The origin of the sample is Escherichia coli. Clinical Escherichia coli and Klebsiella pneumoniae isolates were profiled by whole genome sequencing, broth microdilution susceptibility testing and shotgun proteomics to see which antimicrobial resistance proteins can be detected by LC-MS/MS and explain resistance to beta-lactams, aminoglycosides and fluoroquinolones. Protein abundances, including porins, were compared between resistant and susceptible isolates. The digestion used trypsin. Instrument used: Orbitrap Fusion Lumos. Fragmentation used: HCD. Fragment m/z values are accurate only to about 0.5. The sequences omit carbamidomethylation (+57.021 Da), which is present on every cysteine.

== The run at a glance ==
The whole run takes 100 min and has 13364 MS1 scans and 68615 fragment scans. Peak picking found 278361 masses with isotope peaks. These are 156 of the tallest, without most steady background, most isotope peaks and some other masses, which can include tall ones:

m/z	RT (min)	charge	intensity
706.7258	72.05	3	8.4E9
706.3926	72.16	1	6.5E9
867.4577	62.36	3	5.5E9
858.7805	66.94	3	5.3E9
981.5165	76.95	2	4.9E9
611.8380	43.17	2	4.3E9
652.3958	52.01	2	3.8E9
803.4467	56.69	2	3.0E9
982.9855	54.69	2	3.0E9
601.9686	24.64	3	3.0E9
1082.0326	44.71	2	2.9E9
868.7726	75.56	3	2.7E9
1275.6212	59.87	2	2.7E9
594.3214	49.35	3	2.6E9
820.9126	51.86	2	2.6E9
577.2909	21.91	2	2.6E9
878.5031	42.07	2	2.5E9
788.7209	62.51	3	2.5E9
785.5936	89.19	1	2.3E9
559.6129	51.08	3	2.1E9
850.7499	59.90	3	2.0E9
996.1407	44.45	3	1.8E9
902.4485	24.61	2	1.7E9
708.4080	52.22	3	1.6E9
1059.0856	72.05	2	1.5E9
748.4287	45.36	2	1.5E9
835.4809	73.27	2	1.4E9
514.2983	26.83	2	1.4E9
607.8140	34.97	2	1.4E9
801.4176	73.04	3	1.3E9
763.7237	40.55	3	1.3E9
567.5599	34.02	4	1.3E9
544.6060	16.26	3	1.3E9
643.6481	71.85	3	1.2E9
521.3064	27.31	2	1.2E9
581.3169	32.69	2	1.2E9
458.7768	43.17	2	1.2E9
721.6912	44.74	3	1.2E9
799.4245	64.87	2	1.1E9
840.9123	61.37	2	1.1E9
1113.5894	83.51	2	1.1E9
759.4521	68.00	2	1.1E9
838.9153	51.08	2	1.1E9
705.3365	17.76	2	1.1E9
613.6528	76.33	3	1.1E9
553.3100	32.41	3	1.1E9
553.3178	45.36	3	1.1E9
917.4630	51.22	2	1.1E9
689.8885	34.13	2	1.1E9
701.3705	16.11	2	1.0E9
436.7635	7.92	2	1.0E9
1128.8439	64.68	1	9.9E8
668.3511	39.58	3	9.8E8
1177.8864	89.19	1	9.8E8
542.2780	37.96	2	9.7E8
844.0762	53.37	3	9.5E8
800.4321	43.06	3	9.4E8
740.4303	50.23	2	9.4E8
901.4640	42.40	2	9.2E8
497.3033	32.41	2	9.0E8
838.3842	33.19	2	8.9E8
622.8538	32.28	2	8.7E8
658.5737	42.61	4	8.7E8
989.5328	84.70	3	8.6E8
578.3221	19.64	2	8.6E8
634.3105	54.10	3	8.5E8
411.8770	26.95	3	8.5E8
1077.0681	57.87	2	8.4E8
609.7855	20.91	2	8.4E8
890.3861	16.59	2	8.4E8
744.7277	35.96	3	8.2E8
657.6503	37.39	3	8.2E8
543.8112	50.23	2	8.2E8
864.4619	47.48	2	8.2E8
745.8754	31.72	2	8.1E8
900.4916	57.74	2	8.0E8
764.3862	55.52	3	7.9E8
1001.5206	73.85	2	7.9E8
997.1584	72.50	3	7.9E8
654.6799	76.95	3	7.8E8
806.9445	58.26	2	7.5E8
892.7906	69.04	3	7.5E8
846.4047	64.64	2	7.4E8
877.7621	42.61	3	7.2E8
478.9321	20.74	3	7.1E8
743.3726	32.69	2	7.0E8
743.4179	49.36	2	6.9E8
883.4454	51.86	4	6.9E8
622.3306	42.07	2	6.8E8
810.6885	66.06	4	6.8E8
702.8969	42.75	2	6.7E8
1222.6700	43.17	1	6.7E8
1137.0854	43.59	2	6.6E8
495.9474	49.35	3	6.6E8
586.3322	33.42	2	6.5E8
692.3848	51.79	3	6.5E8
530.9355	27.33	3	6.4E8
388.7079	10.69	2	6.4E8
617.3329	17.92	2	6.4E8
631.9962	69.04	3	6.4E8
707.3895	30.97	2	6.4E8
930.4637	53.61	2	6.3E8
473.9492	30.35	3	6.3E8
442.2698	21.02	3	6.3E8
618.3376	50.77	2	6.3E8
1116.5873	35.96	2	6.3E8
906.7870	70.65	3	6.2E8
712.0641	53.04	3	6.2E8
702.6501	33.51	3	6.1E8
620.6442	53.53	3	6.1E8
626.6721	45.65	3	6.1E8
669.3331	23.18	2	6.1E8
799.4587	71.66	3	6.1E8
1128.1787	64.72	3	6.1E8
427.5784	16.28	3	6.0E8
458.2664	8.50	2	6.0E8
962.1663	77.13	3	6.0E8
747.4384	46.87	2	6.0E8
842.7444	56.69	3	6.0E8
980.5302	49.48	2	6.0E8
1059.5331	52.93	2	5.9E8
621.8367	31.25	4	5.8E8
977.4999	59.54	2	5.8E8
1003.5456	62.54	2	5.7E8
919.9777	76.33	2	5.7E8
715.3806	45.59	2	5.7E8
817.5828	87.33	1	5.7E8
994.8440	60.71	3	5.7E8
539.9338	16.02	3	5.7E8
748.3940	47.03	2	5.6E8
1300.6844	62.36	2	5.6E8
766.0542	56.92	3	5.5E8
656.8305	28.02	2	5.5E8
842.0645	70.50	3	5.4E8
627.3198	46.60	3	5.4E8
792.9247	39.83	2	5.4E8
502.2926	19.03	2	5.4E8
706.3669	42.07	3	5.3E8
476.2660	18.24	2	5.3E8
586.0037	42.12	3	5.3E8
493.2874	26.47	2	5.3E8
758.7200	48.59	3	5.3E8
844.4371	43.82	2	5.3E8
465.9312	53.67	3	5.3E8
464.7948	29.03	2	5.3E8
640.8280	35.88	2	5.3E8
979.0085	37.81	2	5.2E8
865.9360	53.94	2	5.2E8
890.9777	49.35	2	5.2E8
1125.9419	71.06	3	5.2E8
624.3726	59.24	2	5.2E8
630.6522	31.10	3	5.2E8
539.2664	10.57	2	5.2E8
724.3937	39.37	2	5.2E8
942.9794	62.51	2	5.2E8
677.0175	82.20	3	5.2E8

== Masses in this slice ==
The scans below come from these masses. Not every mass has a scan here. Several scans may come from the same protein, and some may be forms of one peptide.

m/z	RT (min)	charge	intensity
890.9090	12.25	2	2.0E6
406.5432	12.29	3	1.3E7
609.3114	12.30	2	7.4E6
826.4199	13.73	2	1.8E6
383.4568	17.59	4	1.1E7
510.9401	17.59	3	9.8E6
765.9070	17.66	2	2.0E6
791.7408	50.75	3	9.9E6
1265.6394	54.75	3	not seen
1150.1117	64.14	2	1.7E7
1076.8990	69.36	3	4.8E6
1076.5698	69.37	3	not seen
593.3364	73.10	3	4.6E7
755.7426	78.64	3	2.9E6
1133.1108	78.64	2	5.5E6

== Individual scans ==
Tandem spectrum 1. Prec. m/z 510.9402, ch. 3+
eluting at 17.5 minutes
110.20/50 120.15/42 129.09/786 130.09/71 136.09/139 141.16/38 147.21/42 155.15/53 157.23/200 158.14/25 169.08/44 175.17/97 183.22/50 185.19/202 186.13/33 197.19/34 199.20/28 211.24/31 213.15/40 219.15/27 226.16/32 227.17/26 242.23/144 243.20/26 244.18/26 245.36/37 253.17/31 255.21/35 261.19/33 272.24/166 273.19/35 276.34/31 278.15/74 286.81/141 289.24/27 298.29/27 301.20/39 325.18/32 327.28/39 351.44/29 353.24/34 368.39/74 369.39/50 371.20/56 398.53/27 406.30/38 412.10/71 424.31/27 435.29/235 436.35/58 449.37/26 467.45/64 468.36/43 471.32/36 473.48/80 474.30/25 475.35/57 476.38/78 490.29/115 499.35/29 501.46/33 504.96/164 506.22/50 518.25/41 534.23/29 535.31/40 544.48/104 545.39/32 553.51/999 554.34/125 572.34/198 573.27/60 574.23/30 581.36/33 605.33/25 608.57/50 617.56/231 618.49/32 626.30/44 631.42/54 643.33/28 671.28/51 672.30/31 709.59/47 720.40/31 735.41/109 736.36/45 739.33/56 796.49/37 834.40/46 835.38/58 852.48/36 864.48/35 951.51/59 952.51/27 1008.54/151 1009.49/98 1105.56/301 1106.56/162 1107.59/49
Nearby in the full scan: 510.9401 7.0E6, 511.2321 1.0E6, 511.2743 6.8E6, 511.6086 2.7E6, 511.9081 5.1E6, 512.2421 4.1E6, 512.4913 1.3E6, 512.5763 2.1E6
Assigned peaks: 175.17: y1 +R, 272.24: y2 +P, 435.29: y3 +Y, 572.34: y4 +H, 286.81: y4++, 735.41: y5 +Y, 864.48: y6 +E, 951.51: y7 +S, 1008.54: y8 +G, 1105.56: y9 +P, 553.51: y9++, 617.56: y10++ +K, 185.19: b2 +LA, 298.29: b3 +L, 796.49: b8, 255.21: y2-NH3, 544.48: y9-H2O++, 157.23: a2 or y1-H2O, 110.20: immonium H, 136.09: immonium Y, 436.35: y3 iso1, 573.27: y4 iso1, 736.36: y5 iso1, 952.51: y7 iso1, 1009.49: y8 iso1, 1106.56: y9 iso1
Match: LALKPGSEYHYPR
How sure: 99%
Other candidates: none
From: Hydrogenase-2 operon protein HybA (hybA, P0AAJ9)

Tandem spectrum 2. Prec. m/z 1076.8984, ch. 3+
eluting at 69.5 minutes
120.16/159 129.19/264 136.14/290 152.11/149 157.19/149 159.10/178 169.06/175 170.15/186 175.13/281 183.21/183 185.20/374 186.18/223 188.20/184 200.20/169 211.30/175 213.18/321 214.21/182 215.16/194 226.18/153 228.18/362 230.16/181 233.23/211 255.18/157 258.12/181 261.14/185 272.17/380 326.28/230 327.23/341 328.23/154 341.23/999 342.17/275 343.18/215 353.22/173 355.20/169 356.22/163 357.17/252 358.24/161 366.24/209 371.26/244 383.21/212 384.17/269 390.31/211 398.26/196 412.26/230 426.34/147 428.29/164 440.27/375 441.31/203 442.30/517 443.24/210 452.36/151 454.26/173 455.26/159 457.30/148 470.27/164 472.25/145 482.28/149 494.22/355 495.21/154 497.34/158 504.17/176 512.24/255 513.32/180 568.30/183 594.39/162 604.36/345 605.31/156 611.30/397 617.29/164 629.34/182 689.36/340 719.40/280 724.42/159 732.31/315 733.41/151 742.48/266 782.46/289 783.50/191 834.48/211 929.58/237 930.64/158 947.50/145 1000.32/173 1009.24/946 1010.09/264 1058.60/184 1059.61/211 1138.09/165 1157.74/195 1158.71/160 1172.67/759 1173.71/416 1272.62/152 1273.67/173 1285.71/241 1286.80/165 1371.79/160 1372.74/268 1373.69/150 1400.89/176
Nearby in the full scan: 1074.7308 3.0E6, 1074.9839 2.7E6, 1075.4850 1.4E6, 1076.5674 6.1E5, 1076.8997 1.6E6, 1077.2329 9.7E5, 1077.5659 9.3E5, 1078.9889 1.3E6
Assigned peaks: 175.13: y1 +R, 152.11: y3++ +GA, 604.36: y6 +LST, 719.40: y7 +D, 834.48: y8 +D, 947.50: y9 +L, 1172.67: y11 +PK, 1285.71: y12 +L, 1400.89: y13 +D, 1009.24: y18++, 629.34: b7, 742.48: b8 +L, 228.18: y2-H2O, 169.06: b2-H2O, 384.17: b5-H2O, 512.24: b6-H2O, 611.30: b7-H2O, 724.42: b8-H2O, 159.10: a2, 1058.60: y19++ or y10-NH3, 136.14: immonium Y, 605.31: y6 iso1, 1173.71: y11 iso1, 1286.80: y12 iso1
Match: EGGGTQVLVLTGVPYENLDLPKLDDLSTGAR via the M+1 peak
How sure: 70%
Other candidates: EGGGTQVLVLTGVPYEN[+0.9840]LDLPKLDDLSTGAR (15%)
From: Hydrogenase-2 operon protein HybA (hybA, P0AAJ9)

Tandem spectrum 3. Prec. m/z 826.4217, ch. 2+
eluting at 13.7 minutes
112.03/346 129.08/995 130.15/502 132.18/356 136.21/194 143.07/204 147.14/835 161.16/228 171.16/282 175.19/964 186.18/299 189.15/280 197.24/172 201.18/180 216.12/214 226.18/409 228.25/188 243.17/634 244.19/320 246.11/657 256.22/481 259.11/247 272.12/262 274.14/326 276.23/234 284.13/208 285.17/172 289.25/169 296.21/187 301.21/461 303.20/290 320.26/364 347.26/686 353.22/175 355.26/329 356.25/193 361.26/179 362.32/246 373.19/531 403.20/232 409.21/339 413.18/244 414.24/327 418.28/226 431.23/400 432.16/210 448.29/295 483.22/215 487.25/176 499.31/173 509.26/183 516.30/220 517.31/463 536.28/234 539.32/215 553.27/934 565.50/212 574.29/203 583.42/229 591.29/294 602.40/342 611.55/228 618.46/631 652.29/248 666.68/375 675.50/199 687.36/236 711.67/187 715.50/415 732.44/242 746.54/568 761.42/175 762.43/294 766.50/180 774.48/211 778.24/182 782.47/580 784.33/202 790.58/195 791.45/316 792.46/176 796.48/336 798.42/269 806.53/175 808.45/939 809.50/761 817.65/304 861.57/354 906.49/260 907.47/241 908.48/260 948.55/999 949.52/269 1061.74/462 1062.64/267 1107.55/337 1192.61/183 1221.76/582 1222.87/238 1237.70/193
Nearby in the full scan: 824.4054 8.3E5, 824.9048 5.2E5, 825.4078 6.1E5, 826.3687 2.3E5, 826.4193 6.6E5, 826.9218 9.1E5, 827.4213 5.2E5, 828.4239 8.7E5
Assigned peaks: 147.14: y1 +K, 246.11: y2 +V, 347.26: y3 +T, 517.31: y5 +GI, 618.46: y6 +T, 746.54: y7 +K, 861.57: y8 +D, 948.55: y9 +S, 1061.74: y10 +L, 1221.76: y11 +C, 611.55: y11++, 675.50: y12++ +Q, 732.44: y13++ +N, 189.15: b2 +ST, 303.20: b3 +N, 431.23: b4 +Q, 591.29: b5 +C, 791.45: b7 +LS, 906.49: b8 +D, 1192.61: b11 +KTG, 129.08: y1-H2O, 228.25: y2-H2O, 499.31: y5-H2O, 171.16: b2-H2O, 413.18: b4-H2O, 414.24: b4-NH3, 574.29: b5-NH3, 687.36: b6-NH3, 161.16: a2, 403.20: a4, 817.65: precursor-H2O++, 792.46: b7 iso1, 949.52: y9 iso1, 1062.64: y10 iso1, 1222.87: y11 iso1
Match: STNQCLSDKTGITVK
How sure: 99%
Other candidates: none
From: Lipopolysaccharide core heptose(II)-phosphate phosphatase (ais, Q8XDZ8)

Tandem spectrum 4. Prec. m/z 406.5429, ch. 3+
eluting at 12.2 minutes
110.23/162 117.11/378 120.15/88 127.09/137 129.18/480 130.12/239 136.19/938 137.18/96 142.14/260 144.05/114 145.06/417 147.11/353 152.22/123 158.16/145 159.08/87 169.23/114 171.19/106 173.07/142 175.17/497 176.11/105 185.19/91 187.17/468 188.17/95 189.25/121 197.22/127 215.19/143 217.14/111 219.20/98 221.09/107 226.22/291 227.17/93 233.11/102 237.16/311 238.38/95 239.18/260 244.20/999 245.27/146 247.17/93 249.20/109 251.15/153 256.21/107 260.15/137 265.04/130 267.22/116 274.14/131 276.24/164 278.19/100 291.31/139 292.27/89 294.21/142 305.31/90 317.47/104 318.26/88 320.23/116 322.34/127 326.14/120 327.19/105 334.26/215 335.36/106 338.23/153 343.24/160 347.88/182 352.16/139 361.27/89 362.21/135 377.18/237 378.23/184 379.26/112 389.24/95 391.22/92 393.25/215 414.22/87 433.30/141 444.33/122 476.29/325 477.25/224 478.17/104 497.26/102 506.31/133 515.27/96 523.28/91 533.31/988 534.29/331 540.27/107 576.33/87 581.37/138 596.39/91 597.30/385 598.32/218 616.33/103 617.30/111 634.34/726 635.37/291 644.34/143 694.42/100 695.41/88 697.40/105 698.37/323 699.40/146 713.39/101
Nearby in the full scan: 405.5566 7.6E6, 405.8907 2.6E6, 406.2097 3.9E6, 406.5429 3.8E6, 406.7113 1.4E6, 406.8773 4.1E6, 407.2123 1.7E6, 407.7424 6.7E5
Assigned peaks: 147.11: y1 +K, 244.20: y2 +P, 343.24: y3 +V, 444.33: y4 +T, 581.37: y5 +H, 291.31: y5++, 694.42: y6 +L, 347.88: y6++, 145.06: b2 +SG, 260.15: b3 +D, 361.27: b4 +T, 129.18: y1-H2O, 117.11: a2, 136.19: immonium Y
Match: SGDTYLHTVPK
How sure: 99%
Other candidates: none
From: Hydrogenase-2 operon protein HybA (hybA, P0AAJ9)

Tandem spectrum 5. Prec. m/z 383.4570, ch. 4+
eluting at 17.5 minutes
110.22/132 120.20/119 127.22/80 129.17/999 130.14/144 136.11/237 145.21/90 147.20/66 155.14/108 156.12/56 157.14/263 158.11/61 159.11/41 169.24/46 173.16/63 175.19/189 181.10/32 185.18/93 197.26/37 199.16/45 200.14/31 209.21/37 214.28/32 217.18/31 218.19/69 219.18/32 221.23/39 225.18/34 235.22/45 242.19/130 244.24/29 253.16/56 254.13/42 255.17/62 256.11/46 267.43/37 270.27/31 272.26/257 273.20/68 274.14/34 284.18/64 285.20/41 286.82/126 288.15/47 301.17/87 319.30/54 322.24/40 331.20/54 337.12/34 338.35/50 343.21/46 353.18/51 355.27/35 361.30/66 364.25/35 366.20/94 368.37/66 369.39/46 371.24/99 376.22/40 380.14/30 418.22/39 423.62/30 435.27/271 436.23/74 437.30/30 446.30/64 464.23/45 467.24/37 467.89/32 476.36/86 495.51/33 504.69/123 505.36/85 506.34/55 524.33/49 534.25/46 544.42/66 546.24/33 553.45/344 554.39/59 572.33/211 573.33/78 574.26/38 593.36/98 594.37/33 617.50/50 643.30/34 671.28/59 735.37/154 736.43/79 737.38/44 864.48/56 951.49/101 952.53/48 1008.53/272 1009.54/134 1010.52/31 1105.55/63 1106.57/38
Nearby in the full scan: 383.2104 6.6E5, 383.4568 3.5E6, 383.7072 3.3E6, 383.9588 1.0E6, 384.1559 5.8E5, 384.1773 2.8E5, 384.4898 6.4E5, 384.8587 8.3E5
The same neutral mass as scan 1, at another charge and at about the same time. Shared peaks include that scan's y4, y4++, y5, y6, y7, y8, y9 and y9++.
Assigned peaks: 175.19: y1 +R, 272.26: y2 +P, 435.27: y3 +Y, 572.33: y4 +H, 286.82: y4++, 735.37: y5 +Y, 864.48: y6 +E, 951.49: y7 +S, 476.36: y7++, 1008.53: y8 +G, 504.69: y8++, 1105.55: y9 +P, 553.45: y9++, 185.18: b2 +LA, 366.20: b10+++, 255.17: y2-NH3, 418.22: y3-NH3, 270.27: a3, 157.14: a2 or y1-H2O, 110.22: immonium H, 136.11: immonium Y, 436.23: y3 iso1, 573.33: y4 iso1, 736.43: y5 iso1, 952.53: y7 iso1, 1009.54: y8 iso1, 1106.57: y9 iso1
Match: LALKPGSEYHYPR
How sure: 99%
Other candidates: none
From: Hydrogenase-2 operon protein HybA (hybA, P0AAJ9)

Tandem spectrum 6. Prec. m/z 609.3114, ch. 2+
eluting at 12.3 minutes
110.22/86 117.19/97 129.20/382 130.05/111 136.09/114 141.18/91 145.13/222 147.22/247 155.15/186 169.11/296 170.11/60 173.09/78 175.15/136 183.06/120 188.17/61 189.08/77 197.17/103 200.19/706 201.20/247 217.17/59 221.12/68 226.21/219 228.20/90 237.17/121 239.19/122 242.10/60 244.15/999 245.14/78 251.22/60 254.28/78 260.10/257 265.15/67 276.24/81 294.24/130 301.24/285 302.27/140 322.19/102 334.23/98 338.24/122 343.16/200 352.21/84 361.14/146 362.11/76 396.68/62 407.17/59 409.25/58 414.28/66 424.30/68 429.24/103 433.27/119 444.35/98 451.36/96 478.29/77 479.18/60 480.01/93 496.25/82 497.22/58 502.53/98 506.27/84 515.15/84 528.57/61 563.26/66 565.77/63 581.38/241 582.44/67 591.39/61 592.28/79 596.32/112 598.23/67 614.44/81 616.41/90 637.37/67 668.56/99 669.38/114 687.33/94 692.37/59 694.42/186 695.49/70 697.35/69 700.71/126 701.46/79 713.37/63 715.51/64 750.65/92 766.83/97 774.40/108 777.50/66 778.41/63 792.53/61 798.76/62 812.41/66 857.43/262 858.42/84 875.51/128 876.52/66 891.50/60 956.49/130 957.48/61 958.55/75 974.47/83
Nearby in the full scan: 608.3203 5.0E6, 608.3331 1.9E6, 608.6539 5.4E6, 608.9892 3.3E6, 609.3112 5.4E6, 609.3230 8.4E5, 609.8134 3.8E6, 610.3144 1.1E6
Same neutral mass as scan 4, in a different charge state and at about the same time. Recurring here: scan 4's b2, b3, b4, y1, y2, y4, y5 and y6.
Assigned peaks: 147.22: y1 +K, 244.15: y2 +P, 444.35: y4 +TV, 581.38: y5 +H, 694.42: y6 +L, 958.55: y8 +TY, 480.01: y8++, 145.13: b2 +SG, 260.10: b3 +D, 361.14: b4 +T, 637.37: b6 +YL, 774.40: b7 +H, 875.51: b8 +T, 974.47: b9 +V, 129.20: y1-H2O, 226.21: y2-H2O, 563.26: y5-H2O, 242.10: b3-H2O, 506.27: b5-H2O, 956.49: b9-H2O, 117.19: a2, 343.16: y3 or b4-H2O, 857.43: y7 or b8-H2O, 110.22: immonium H, 136.09: immonium Y, 582.44: y5 iso1, 695.49: y6 iso1, 876.52: b8 iso1, 957.48: b9-H2O iso1
Match: SGDTYLHTVPK
How sure: 99%
Other candidates: none
From: Hydrogenase-2 operon protein HybA (hybA, P0AAJ9)

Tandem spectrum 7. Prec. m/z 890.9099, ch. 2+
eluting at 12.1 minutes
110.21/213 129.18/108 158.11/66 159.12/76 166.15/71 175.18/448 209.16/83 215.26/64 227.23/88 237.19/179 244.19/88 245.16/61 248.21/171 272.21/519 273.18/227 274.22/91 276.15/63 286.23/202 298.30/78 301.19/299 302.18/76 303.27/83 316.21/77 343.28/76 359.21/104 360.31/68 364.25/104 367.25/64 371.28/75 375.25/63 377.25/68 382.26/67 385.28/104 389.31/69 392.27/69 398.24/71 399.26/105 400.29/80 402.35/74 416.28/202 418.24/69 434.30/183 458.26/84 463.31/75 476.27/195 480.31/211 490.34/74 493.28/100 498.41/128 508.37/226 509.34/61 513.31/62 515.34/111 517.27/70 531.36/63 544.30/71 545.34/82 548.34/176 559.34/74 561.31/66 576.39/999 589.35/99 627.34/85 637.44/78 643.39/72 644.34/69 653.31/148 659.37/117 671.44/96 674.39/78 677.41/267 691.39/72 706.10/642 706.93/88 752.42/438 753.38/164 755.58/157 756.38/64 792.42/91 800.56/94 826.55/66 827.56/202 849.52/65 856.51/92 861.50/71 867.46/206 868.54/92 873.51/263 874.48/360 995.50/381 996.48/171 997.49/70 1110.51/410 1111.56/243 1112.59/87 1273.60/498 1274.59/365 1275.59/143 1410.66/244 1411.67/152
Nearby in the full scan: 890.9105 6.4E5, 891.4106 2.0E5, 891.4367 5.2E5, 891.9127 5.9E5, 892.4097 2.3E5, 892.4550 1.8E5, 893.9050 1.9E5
Assigned peaks: 175.18: y1 +R, 392.27: y3 +GC, 493.28: y4 +T, 653.31: y5 +C, 752.42: y6 +V, 867.46: y7 +D, 434.30: y7++, 995.50: y8 +K, 498.41: y8++, 1110.51: y9 +D, 1273.60: y10 +Y, 637.44: y10++, 1410.66: y11 +H, 706.10: y11++, 755.58: y12++ +V, 159.12: b2 +TG, 272.21: b3 +I, 371.28: b4 +V, 508.37: b5 +H, 671.44: b6 +Y, 515.34: b9++ +DKD, 158.11: y1-NH3, 375.25: y3-NH3, 476.27: y4-NH3, 849.52: y7-H2O, 490.34: b5-H2O, 244.19: a3, 343.28: a4, 480.31: a5, 643.39: a6, 110.21: immonium H, 509.34: b5 iso1, 753.38: y6 iso1, 868.54: y7 iso1, 996.48: y8 iso1, 1111.56: y9 iso1, 1274.59: y10 iso1, 1411.67: y11 iso1
Match: TGIVHYDKDVCTGCR
How sure: 99%
Other candidates: none
From: Hydrogenase-2 operon protein HybA (hybA, P0AAJ9)

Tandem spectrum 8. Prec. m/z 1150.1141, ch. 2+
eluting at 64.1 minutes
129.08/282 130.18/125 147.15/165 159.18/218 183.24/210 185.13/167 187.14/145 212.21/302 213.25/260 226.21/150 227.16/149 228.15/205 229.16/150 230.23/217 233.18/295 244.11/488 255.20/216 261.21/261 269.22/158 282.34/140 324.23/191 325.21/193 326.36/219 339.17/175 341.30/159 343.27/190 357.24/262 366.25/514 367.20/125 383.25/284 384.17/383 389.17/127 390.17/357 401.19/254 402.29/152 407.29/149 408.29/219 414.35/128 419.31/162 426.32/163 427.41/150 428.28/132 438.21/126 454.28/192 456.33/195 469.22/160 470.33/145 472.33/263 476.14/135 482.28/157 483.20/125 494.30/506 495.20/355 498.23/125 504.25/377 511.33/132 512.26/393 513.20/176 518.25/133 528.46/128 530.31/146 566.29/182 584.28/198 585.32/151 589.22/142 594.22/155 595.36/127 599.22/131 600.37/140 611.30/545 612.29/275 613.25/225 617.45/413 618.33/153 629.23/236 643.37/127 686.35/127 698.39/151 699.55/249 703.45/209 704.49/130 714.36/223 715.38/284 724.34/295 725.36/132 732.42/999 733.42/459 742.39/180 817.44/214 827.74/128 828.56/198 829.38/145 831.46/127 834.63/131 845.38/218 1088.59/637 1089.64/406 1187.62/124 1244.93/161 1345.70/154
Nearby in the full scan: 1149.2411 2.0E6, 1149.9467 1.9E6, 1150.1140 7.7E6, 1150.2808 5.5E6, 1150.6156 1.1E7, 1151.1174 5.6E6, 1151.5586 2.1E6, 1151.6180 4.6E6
Assigned peaks: 147.15: y1 +K, 357.24: y3 +LP, 472.33: y4 +D, 699.55: y6 +NL, 828.56: y7 +E, 1088.59: y9 +PY, 1187.62: y10 +V, 1345.70: y12 +TG, 187.14: b2 +EG, 530.31: b6, 629.23: b7 +V, 742.39: b8 +L, 129.08: y1-H2O, 454.28: y4-H2O, 384.17: b5-H2O, 512.26: b6-H2O, 611.30: b7-H2O, 724.34: b8-H2O, 159.18: a2, 714.36: a8, 244.11: b3 or y2, 1089.64: y9 iso1
Match: EGGGTQVLVLTGVPYENLDLPK
How sure: 99%
Other candidates: none
From: Hydrogenase-2 operon protein HybA (hybA, P0AAJ9)

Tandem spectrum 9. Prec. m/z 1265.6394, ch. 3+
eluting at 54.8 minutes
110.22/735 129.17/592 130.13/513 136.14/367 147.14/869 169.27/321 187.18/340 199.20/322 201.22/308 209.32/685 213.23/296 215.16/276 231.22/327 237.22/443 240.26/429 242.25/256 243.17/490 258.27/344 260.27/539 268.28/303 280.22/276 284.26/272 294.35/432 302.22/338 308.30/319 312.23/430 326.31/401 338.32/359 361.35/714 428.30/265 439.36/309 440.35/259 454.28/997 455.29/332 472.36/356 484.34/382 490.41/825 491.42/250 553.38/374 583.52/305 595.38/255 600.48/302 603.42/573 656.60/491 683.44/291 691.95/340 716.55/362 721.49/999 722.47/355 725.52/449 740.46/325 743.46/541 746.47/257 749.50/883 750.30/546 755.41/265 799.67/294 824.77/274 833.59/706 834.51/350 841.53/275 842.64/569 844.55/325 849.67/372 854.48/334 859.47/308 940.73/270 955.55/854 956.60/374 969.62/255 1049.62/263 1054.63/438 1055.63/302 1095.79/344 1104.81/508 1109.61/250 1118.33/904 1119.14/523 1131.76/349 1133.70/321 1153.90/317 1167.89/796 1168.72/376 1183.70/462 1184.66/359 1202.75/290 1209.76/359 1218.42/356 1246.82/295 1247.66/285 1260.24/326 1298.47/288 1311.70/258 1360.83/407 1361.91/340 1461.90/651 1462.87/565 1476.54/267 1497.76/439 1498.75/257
Assigned peaks: 147.14: y1 +K, 260.27: y2 +I, 361.35: y3 +T, 490.41: y4 +E, 603.42: y5 +I, 716.55: y6 +L, 844.55: y7 +Q, 1131.76: y10 +SAE, 1202.75: y11 +A, 1360.83: y13 +GT, 1461.90: y14 +T, 743.46: b6, 955.55: b8 +PD, 1054.63: b9 +V, 1183.70: b10 +E, 1311.70: b11 +Q, 656.60: b11++, 691.95: b12++ +A, 1497.76: b13 +D, 749.50: b13++, 842.64: b15++ +VS, 1049.62: b19++, 1118.33: b20++ +H, 1167.89: b21++ +V, 1218.42: b22++ +T, 1246.82: b23++ +G, 1476.54: b28++, 129.17: y1-H2O, 242.25: y2-H2O, 199.20: b2-H2O, 302.22: a3, 940.73: b17-H2O++ or y18-H2O++, 110.22: immonium H, 491.42: y4 iso1, 956.60: b8 iso1, 1055.63: b9 iso1, 1184.66: b10 iso1, 1361.91: y13 iso1, 1462.87: y14 iso1, 1498.75: b13 iso1
Match: ESLEQRPDVEQADVSITEAHVTGTASAEQLIETIK
How sure: 99%
Other candidates: none
From: Copper-exporting P-type ATPase (copA, Q59385)

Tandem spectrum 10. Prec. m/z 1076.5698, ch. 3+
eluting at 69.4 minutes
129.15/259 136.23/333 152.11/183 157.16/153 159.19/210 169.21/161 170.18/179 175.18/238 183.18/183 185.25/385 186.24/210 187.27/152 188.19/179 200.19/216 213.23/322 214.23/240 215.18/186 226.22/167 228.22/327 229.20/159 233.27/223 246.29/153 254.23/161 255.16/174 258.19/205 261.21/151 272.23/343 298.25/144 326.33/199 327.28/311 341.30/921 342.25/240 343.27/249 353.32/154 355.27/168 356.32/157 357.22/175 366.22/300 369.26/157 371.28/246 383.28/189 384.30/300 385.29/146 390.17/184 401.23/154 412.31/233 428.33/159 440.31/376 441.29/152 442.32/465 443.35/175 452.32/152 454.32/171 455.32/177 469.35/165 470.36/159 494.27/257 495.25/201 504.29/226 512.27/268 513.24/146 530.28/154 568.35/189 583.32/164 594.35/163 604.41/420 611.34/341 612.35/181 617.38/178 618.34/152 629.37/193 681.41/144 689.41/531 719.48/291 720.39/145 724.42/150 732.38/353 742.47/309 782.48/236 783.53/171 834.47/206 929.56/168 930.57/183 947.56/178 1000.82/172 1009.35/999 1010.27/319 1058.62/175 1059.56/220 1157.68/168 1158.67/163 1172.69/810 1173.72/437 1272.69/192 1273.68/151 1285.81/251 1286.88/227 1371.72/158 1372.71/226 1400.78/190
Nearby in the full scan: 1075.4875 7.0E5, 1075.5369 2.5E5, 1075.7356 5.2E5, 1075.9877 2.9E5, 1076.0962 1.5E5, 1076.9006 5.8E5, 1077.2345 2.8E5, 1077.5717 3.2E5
Relative to scan 8, the neutral mass is about 928.47 Da heavier. Shared peaks include scan 8's b6, b7 and b8. Shifted by that mass: scan 8's y3 to 1285.81 (y12 here), y4 to 1400.78 (y13 here).
Assigned peaks: 175.18: y1 +R, 246.29: y2 +A, 604.41: y6, 719.48: y7 +D, 834.47: y8 +D, 947.56: y9 +L, 1172.69: y11 +PK, 1285.81: y12 +L, 1400.78: y13 +D, 1009.35: y18++, 530.28: b6, 629.37: b7 +V, 742.47: b8 +L, 157.16: y1-H2O, 228.22: y2-H2O, 929.56: y9-H2O, 930.57: y9-NH3, 384.30: b5-H2O, 512.27: b6-H2O, 611.34: b7-H2O, 724.42: b8-H2O, 159.19: a2, 1058.62: y19++ or y10-NH3, 136.23: immonium Y, 720.39: y7 iso1, 1173.72: y11 iso1, 1286.88: y12 iso1
Match: EGGGTQVLVLTGVPYENLDLPKLDDLSTGAR
How sure: 99%
Other candidates: none
From: Hydrogenase-2 operon protein HybA (hybA, P0AAJ9)

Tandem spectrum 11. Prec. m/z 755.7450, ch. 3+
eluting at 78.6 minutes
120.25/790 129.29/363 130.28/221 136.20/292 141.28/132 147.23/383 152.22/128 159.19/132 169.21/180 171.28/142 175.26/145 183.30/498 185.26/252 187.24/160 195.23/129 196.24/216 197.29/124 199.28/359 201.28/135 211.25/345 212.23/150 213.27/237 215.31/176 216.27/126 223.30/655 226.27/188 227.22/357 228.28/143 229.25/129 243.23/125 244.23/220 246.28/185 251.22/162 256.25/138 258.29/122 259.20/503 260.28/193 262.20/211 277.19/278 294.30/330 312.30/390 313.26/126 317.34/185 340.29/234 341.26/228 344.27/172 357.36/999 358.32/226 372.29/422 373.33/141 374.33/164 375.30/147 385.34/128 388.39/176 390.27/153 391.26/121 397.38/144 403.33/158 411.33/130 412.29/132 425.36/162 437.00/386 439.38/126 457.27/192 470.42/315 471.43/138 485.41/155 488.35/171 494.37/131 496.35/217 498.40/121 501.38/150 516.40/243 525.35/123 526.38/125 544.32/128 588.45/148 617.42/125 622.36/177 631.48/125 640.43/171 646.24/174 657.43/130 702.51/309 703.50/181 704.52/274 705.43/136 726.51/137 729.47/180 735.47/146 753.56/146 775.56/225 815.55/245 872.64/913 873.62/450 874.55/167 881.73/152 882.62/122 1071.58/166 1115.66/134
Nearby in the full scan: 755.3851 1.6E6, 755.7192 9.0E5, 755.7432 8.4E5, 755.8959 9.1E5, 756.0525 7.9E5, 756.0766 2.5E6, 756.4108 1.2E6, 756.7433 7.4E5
Assigned peaks: 147.23: y1 +K, 260.28: y2 +L, 357.36: y3 +P, 470.42: y4 +L, 617.42: y5 +F, 704.52: y6 +S, 775.56: y7 +A, 872.64: y8 +P, 437.00: y8++, 1115.66: y10 +NE, 251.22: b2 +SY, 243.23: y2-NH3, 340.29: y3-NH3, 544.32: b5-H2O, 657.43: b6-H2O, 815.55: b8-H2O, 223.30: a2, 120.25: immonium F, 136.20: immonium Y, 358.32: y3 iso1, 705.43: y6 iso1, 873.62: y8 iso1
Match: SYPITIASGLFNEPASFLPLK
How sure: 99%
Other candidates: none
From: 3-dehydroquinate synthase (aroB, Q8X824)

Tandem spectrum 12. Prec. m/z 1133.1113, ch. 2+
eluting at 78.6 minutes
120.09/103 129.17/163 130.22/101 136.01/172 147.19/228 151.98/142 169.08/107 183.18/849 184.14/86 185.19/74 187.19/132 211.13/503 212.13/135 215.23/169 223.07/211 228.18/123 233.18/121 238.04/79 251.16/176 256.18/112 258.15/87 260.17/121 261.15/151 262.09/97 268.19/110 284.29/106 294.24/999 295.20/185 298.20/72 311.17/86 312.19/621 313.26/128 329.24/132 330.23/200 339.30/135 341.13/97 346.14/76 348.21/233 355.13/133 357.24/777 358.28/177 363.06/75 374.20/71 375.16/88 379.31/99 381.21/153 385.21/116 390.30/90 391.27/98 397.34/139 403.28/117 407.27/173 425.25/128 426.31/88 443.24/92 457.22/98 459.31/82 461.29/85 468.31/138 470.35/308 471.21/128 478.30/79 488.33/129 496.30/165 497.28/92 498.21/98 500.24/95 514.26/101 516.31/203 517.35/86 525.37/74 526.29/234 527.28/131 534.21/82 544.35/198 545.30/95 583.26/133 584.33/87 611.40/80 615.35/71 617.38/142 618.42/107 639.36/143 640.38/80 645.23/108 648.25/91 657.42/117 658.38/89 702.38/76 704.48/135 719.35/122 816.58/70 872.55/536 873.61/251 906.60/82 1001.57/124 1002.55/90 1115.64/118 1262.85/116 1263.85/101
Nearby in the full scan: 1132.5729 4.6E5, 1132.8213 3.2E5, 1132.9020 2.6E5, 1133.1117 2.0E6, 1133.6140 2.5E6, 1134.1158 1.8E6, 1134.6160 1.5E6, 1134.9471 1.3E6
Same neutral mass as scan 11, in a different charge state and at about the same time. Recurring here: that scan's y1, y2, y3, y4, y5, y6, y8 and y10.
Assigned peaks: 147.19: y1 +K, 260.17: y2 +L, 357.24: y3 +P, 470.35: y4 +L, 617.38: y5 +F, 704.48: y6 +S, 872.55: y8 +PA, 1001.57: y9 +E, 1115.64: y10 +N, 1262.85: y11 +F, 251.16: b2 +SY, 348.21: b3 +P, 461.29: b4 +I, 129.17: y1-H2O, 339.30: y3-H2O, 233.18: b2-H2O, 330.23: b3-H2O, 443.24: b4-H2O, 544.35: b5-H2O, 657.42: b6-H2O, 223.07: a2, 120.09: immonium F, 136.01: immonium Y, 358.28: y3 iso1, 471.21: y4 iso1, 545.30: b5-H2O iso1, 873.61: y8 iso1, 1002.55: y9 iso1, 1263.85: y11 iso1
Match: SYPITIASGLFNEPASFLPLK
How sure: 99%
Other candidates: none
From: 3-dehydroquinate synthase (aroB, Q8X824)

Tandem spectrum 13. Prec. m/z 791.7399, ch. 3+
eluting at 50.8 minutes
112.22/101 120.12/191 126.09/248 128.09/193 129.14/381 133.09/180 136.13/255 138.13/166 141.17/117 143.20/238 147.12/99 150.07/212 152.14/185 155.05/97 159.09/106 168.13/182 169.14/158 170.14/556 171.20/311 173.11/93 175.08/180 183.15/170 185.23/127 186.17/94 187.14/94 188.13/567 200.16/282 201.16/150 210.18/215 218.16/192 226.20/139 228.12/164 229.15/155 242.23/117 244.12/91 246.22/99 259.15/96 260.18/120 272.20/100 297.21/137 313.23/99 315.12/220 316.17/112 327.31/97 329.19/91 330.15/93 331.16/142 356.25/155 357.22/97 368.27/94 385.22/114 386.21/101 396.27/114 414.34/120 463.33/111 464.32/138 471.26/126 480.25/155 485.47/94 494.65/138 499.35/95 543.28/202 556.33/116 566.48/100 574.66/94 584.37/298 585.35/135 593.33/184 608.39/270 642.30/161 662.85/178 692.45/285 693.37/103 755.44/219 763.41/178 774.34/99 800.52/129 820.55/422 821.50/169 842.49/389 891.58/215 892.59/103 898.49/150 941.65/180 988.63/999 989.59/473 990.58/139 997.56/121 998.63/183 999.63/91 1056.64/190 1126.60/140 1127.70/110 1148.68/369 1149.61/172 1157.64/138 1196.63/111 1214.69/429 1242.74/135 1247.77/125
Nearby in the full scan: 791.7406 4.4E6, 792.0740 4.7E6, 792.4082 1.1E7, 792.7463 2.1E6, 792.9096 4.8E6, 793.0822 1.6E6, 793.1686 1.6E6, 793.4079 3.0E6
Assigned peaks: 175.08: y1 +R, 480.25: y4 +FGT, 593.33: y5 +I, 692.45: y6 +V, 763.41: y7 +A, 820.55: y8 +G, 891.58: y9 +A, 988.63: y10 +P, 1148.68: y11 +C, 1247.77: y12 +V, 414.34: b4, 471.26: b5 +G, 584.37: b6 +L, 898.49: b9 +PGC, 997.56: b10 +V, 499.35: b10++, 1126.60: b11 +E, 463.33: y4-NH3, 396.27: b4-H2O, 120.12: immonium F, 585.35: b6 iso1, 821.50: y8 iso1, 892.59: y9 iso1, 989.59: y10 iso1, 1127.70: b11 iso1, 1149.61: y11 iso1
Match: LDKGGLPGCVEVCPAGAVIFGTR
How sure: 99%
Other candidates: none
From: Hydrogenase-2 operon protein HybA (hybA, P0AAJ9)

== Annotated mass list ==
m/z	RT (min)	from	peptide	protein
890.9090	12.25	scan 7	TGIVHYDKDVCTGCR	hybA
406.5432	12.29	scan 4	SGDTYLHTVPK	hybA
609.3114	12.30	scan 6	SGDTYLHTVPK	hybA
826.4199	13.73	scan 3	STNQCLSDKTGITVK	ais
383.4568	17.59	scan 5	LALKPGSEYHYPR	hybA
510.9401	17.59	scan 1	LALKPGSEYHYPR	hybA
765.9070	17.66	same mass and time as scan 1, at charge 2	LALKPGSEYHYPR	hybA
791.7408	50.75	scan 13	LDKGGLPGCVEVCPAGAVIFGTR	hybA
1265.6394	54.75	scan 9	ESLEQRPDVEQADVSITEAHVTGTASAEQLIETIK	copA
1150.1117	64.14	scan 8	EGGGTQVLVLTGVPYENLDLPK	hybA
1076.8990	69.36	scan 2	EGGGTQVLVLTGVPYENLDLPKLDDLSTGAR via the M+1 peak (uncertain)	hybA
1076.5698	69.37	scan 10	EGGGTQVLVLTGVPYENLDLPKLDDLSTGAR	hybA
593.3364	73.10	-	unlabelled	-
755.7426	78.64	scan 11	SYPITIASGLFNEPASFLPLK	aroB
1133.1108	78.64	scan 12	SYPITIASGLFNEPASFLPLK	aroB

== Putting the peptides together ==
- Scans 1, 2, 4, 5, 6, 7, 8, 10 and 13: 6 peptides of Hydrogenase-2 operon protein HybA (hybA, P0AAJ9). These scans cover residues 135-149, 185-207, 218-230, 235-245 and 255-285 of its 328 residues.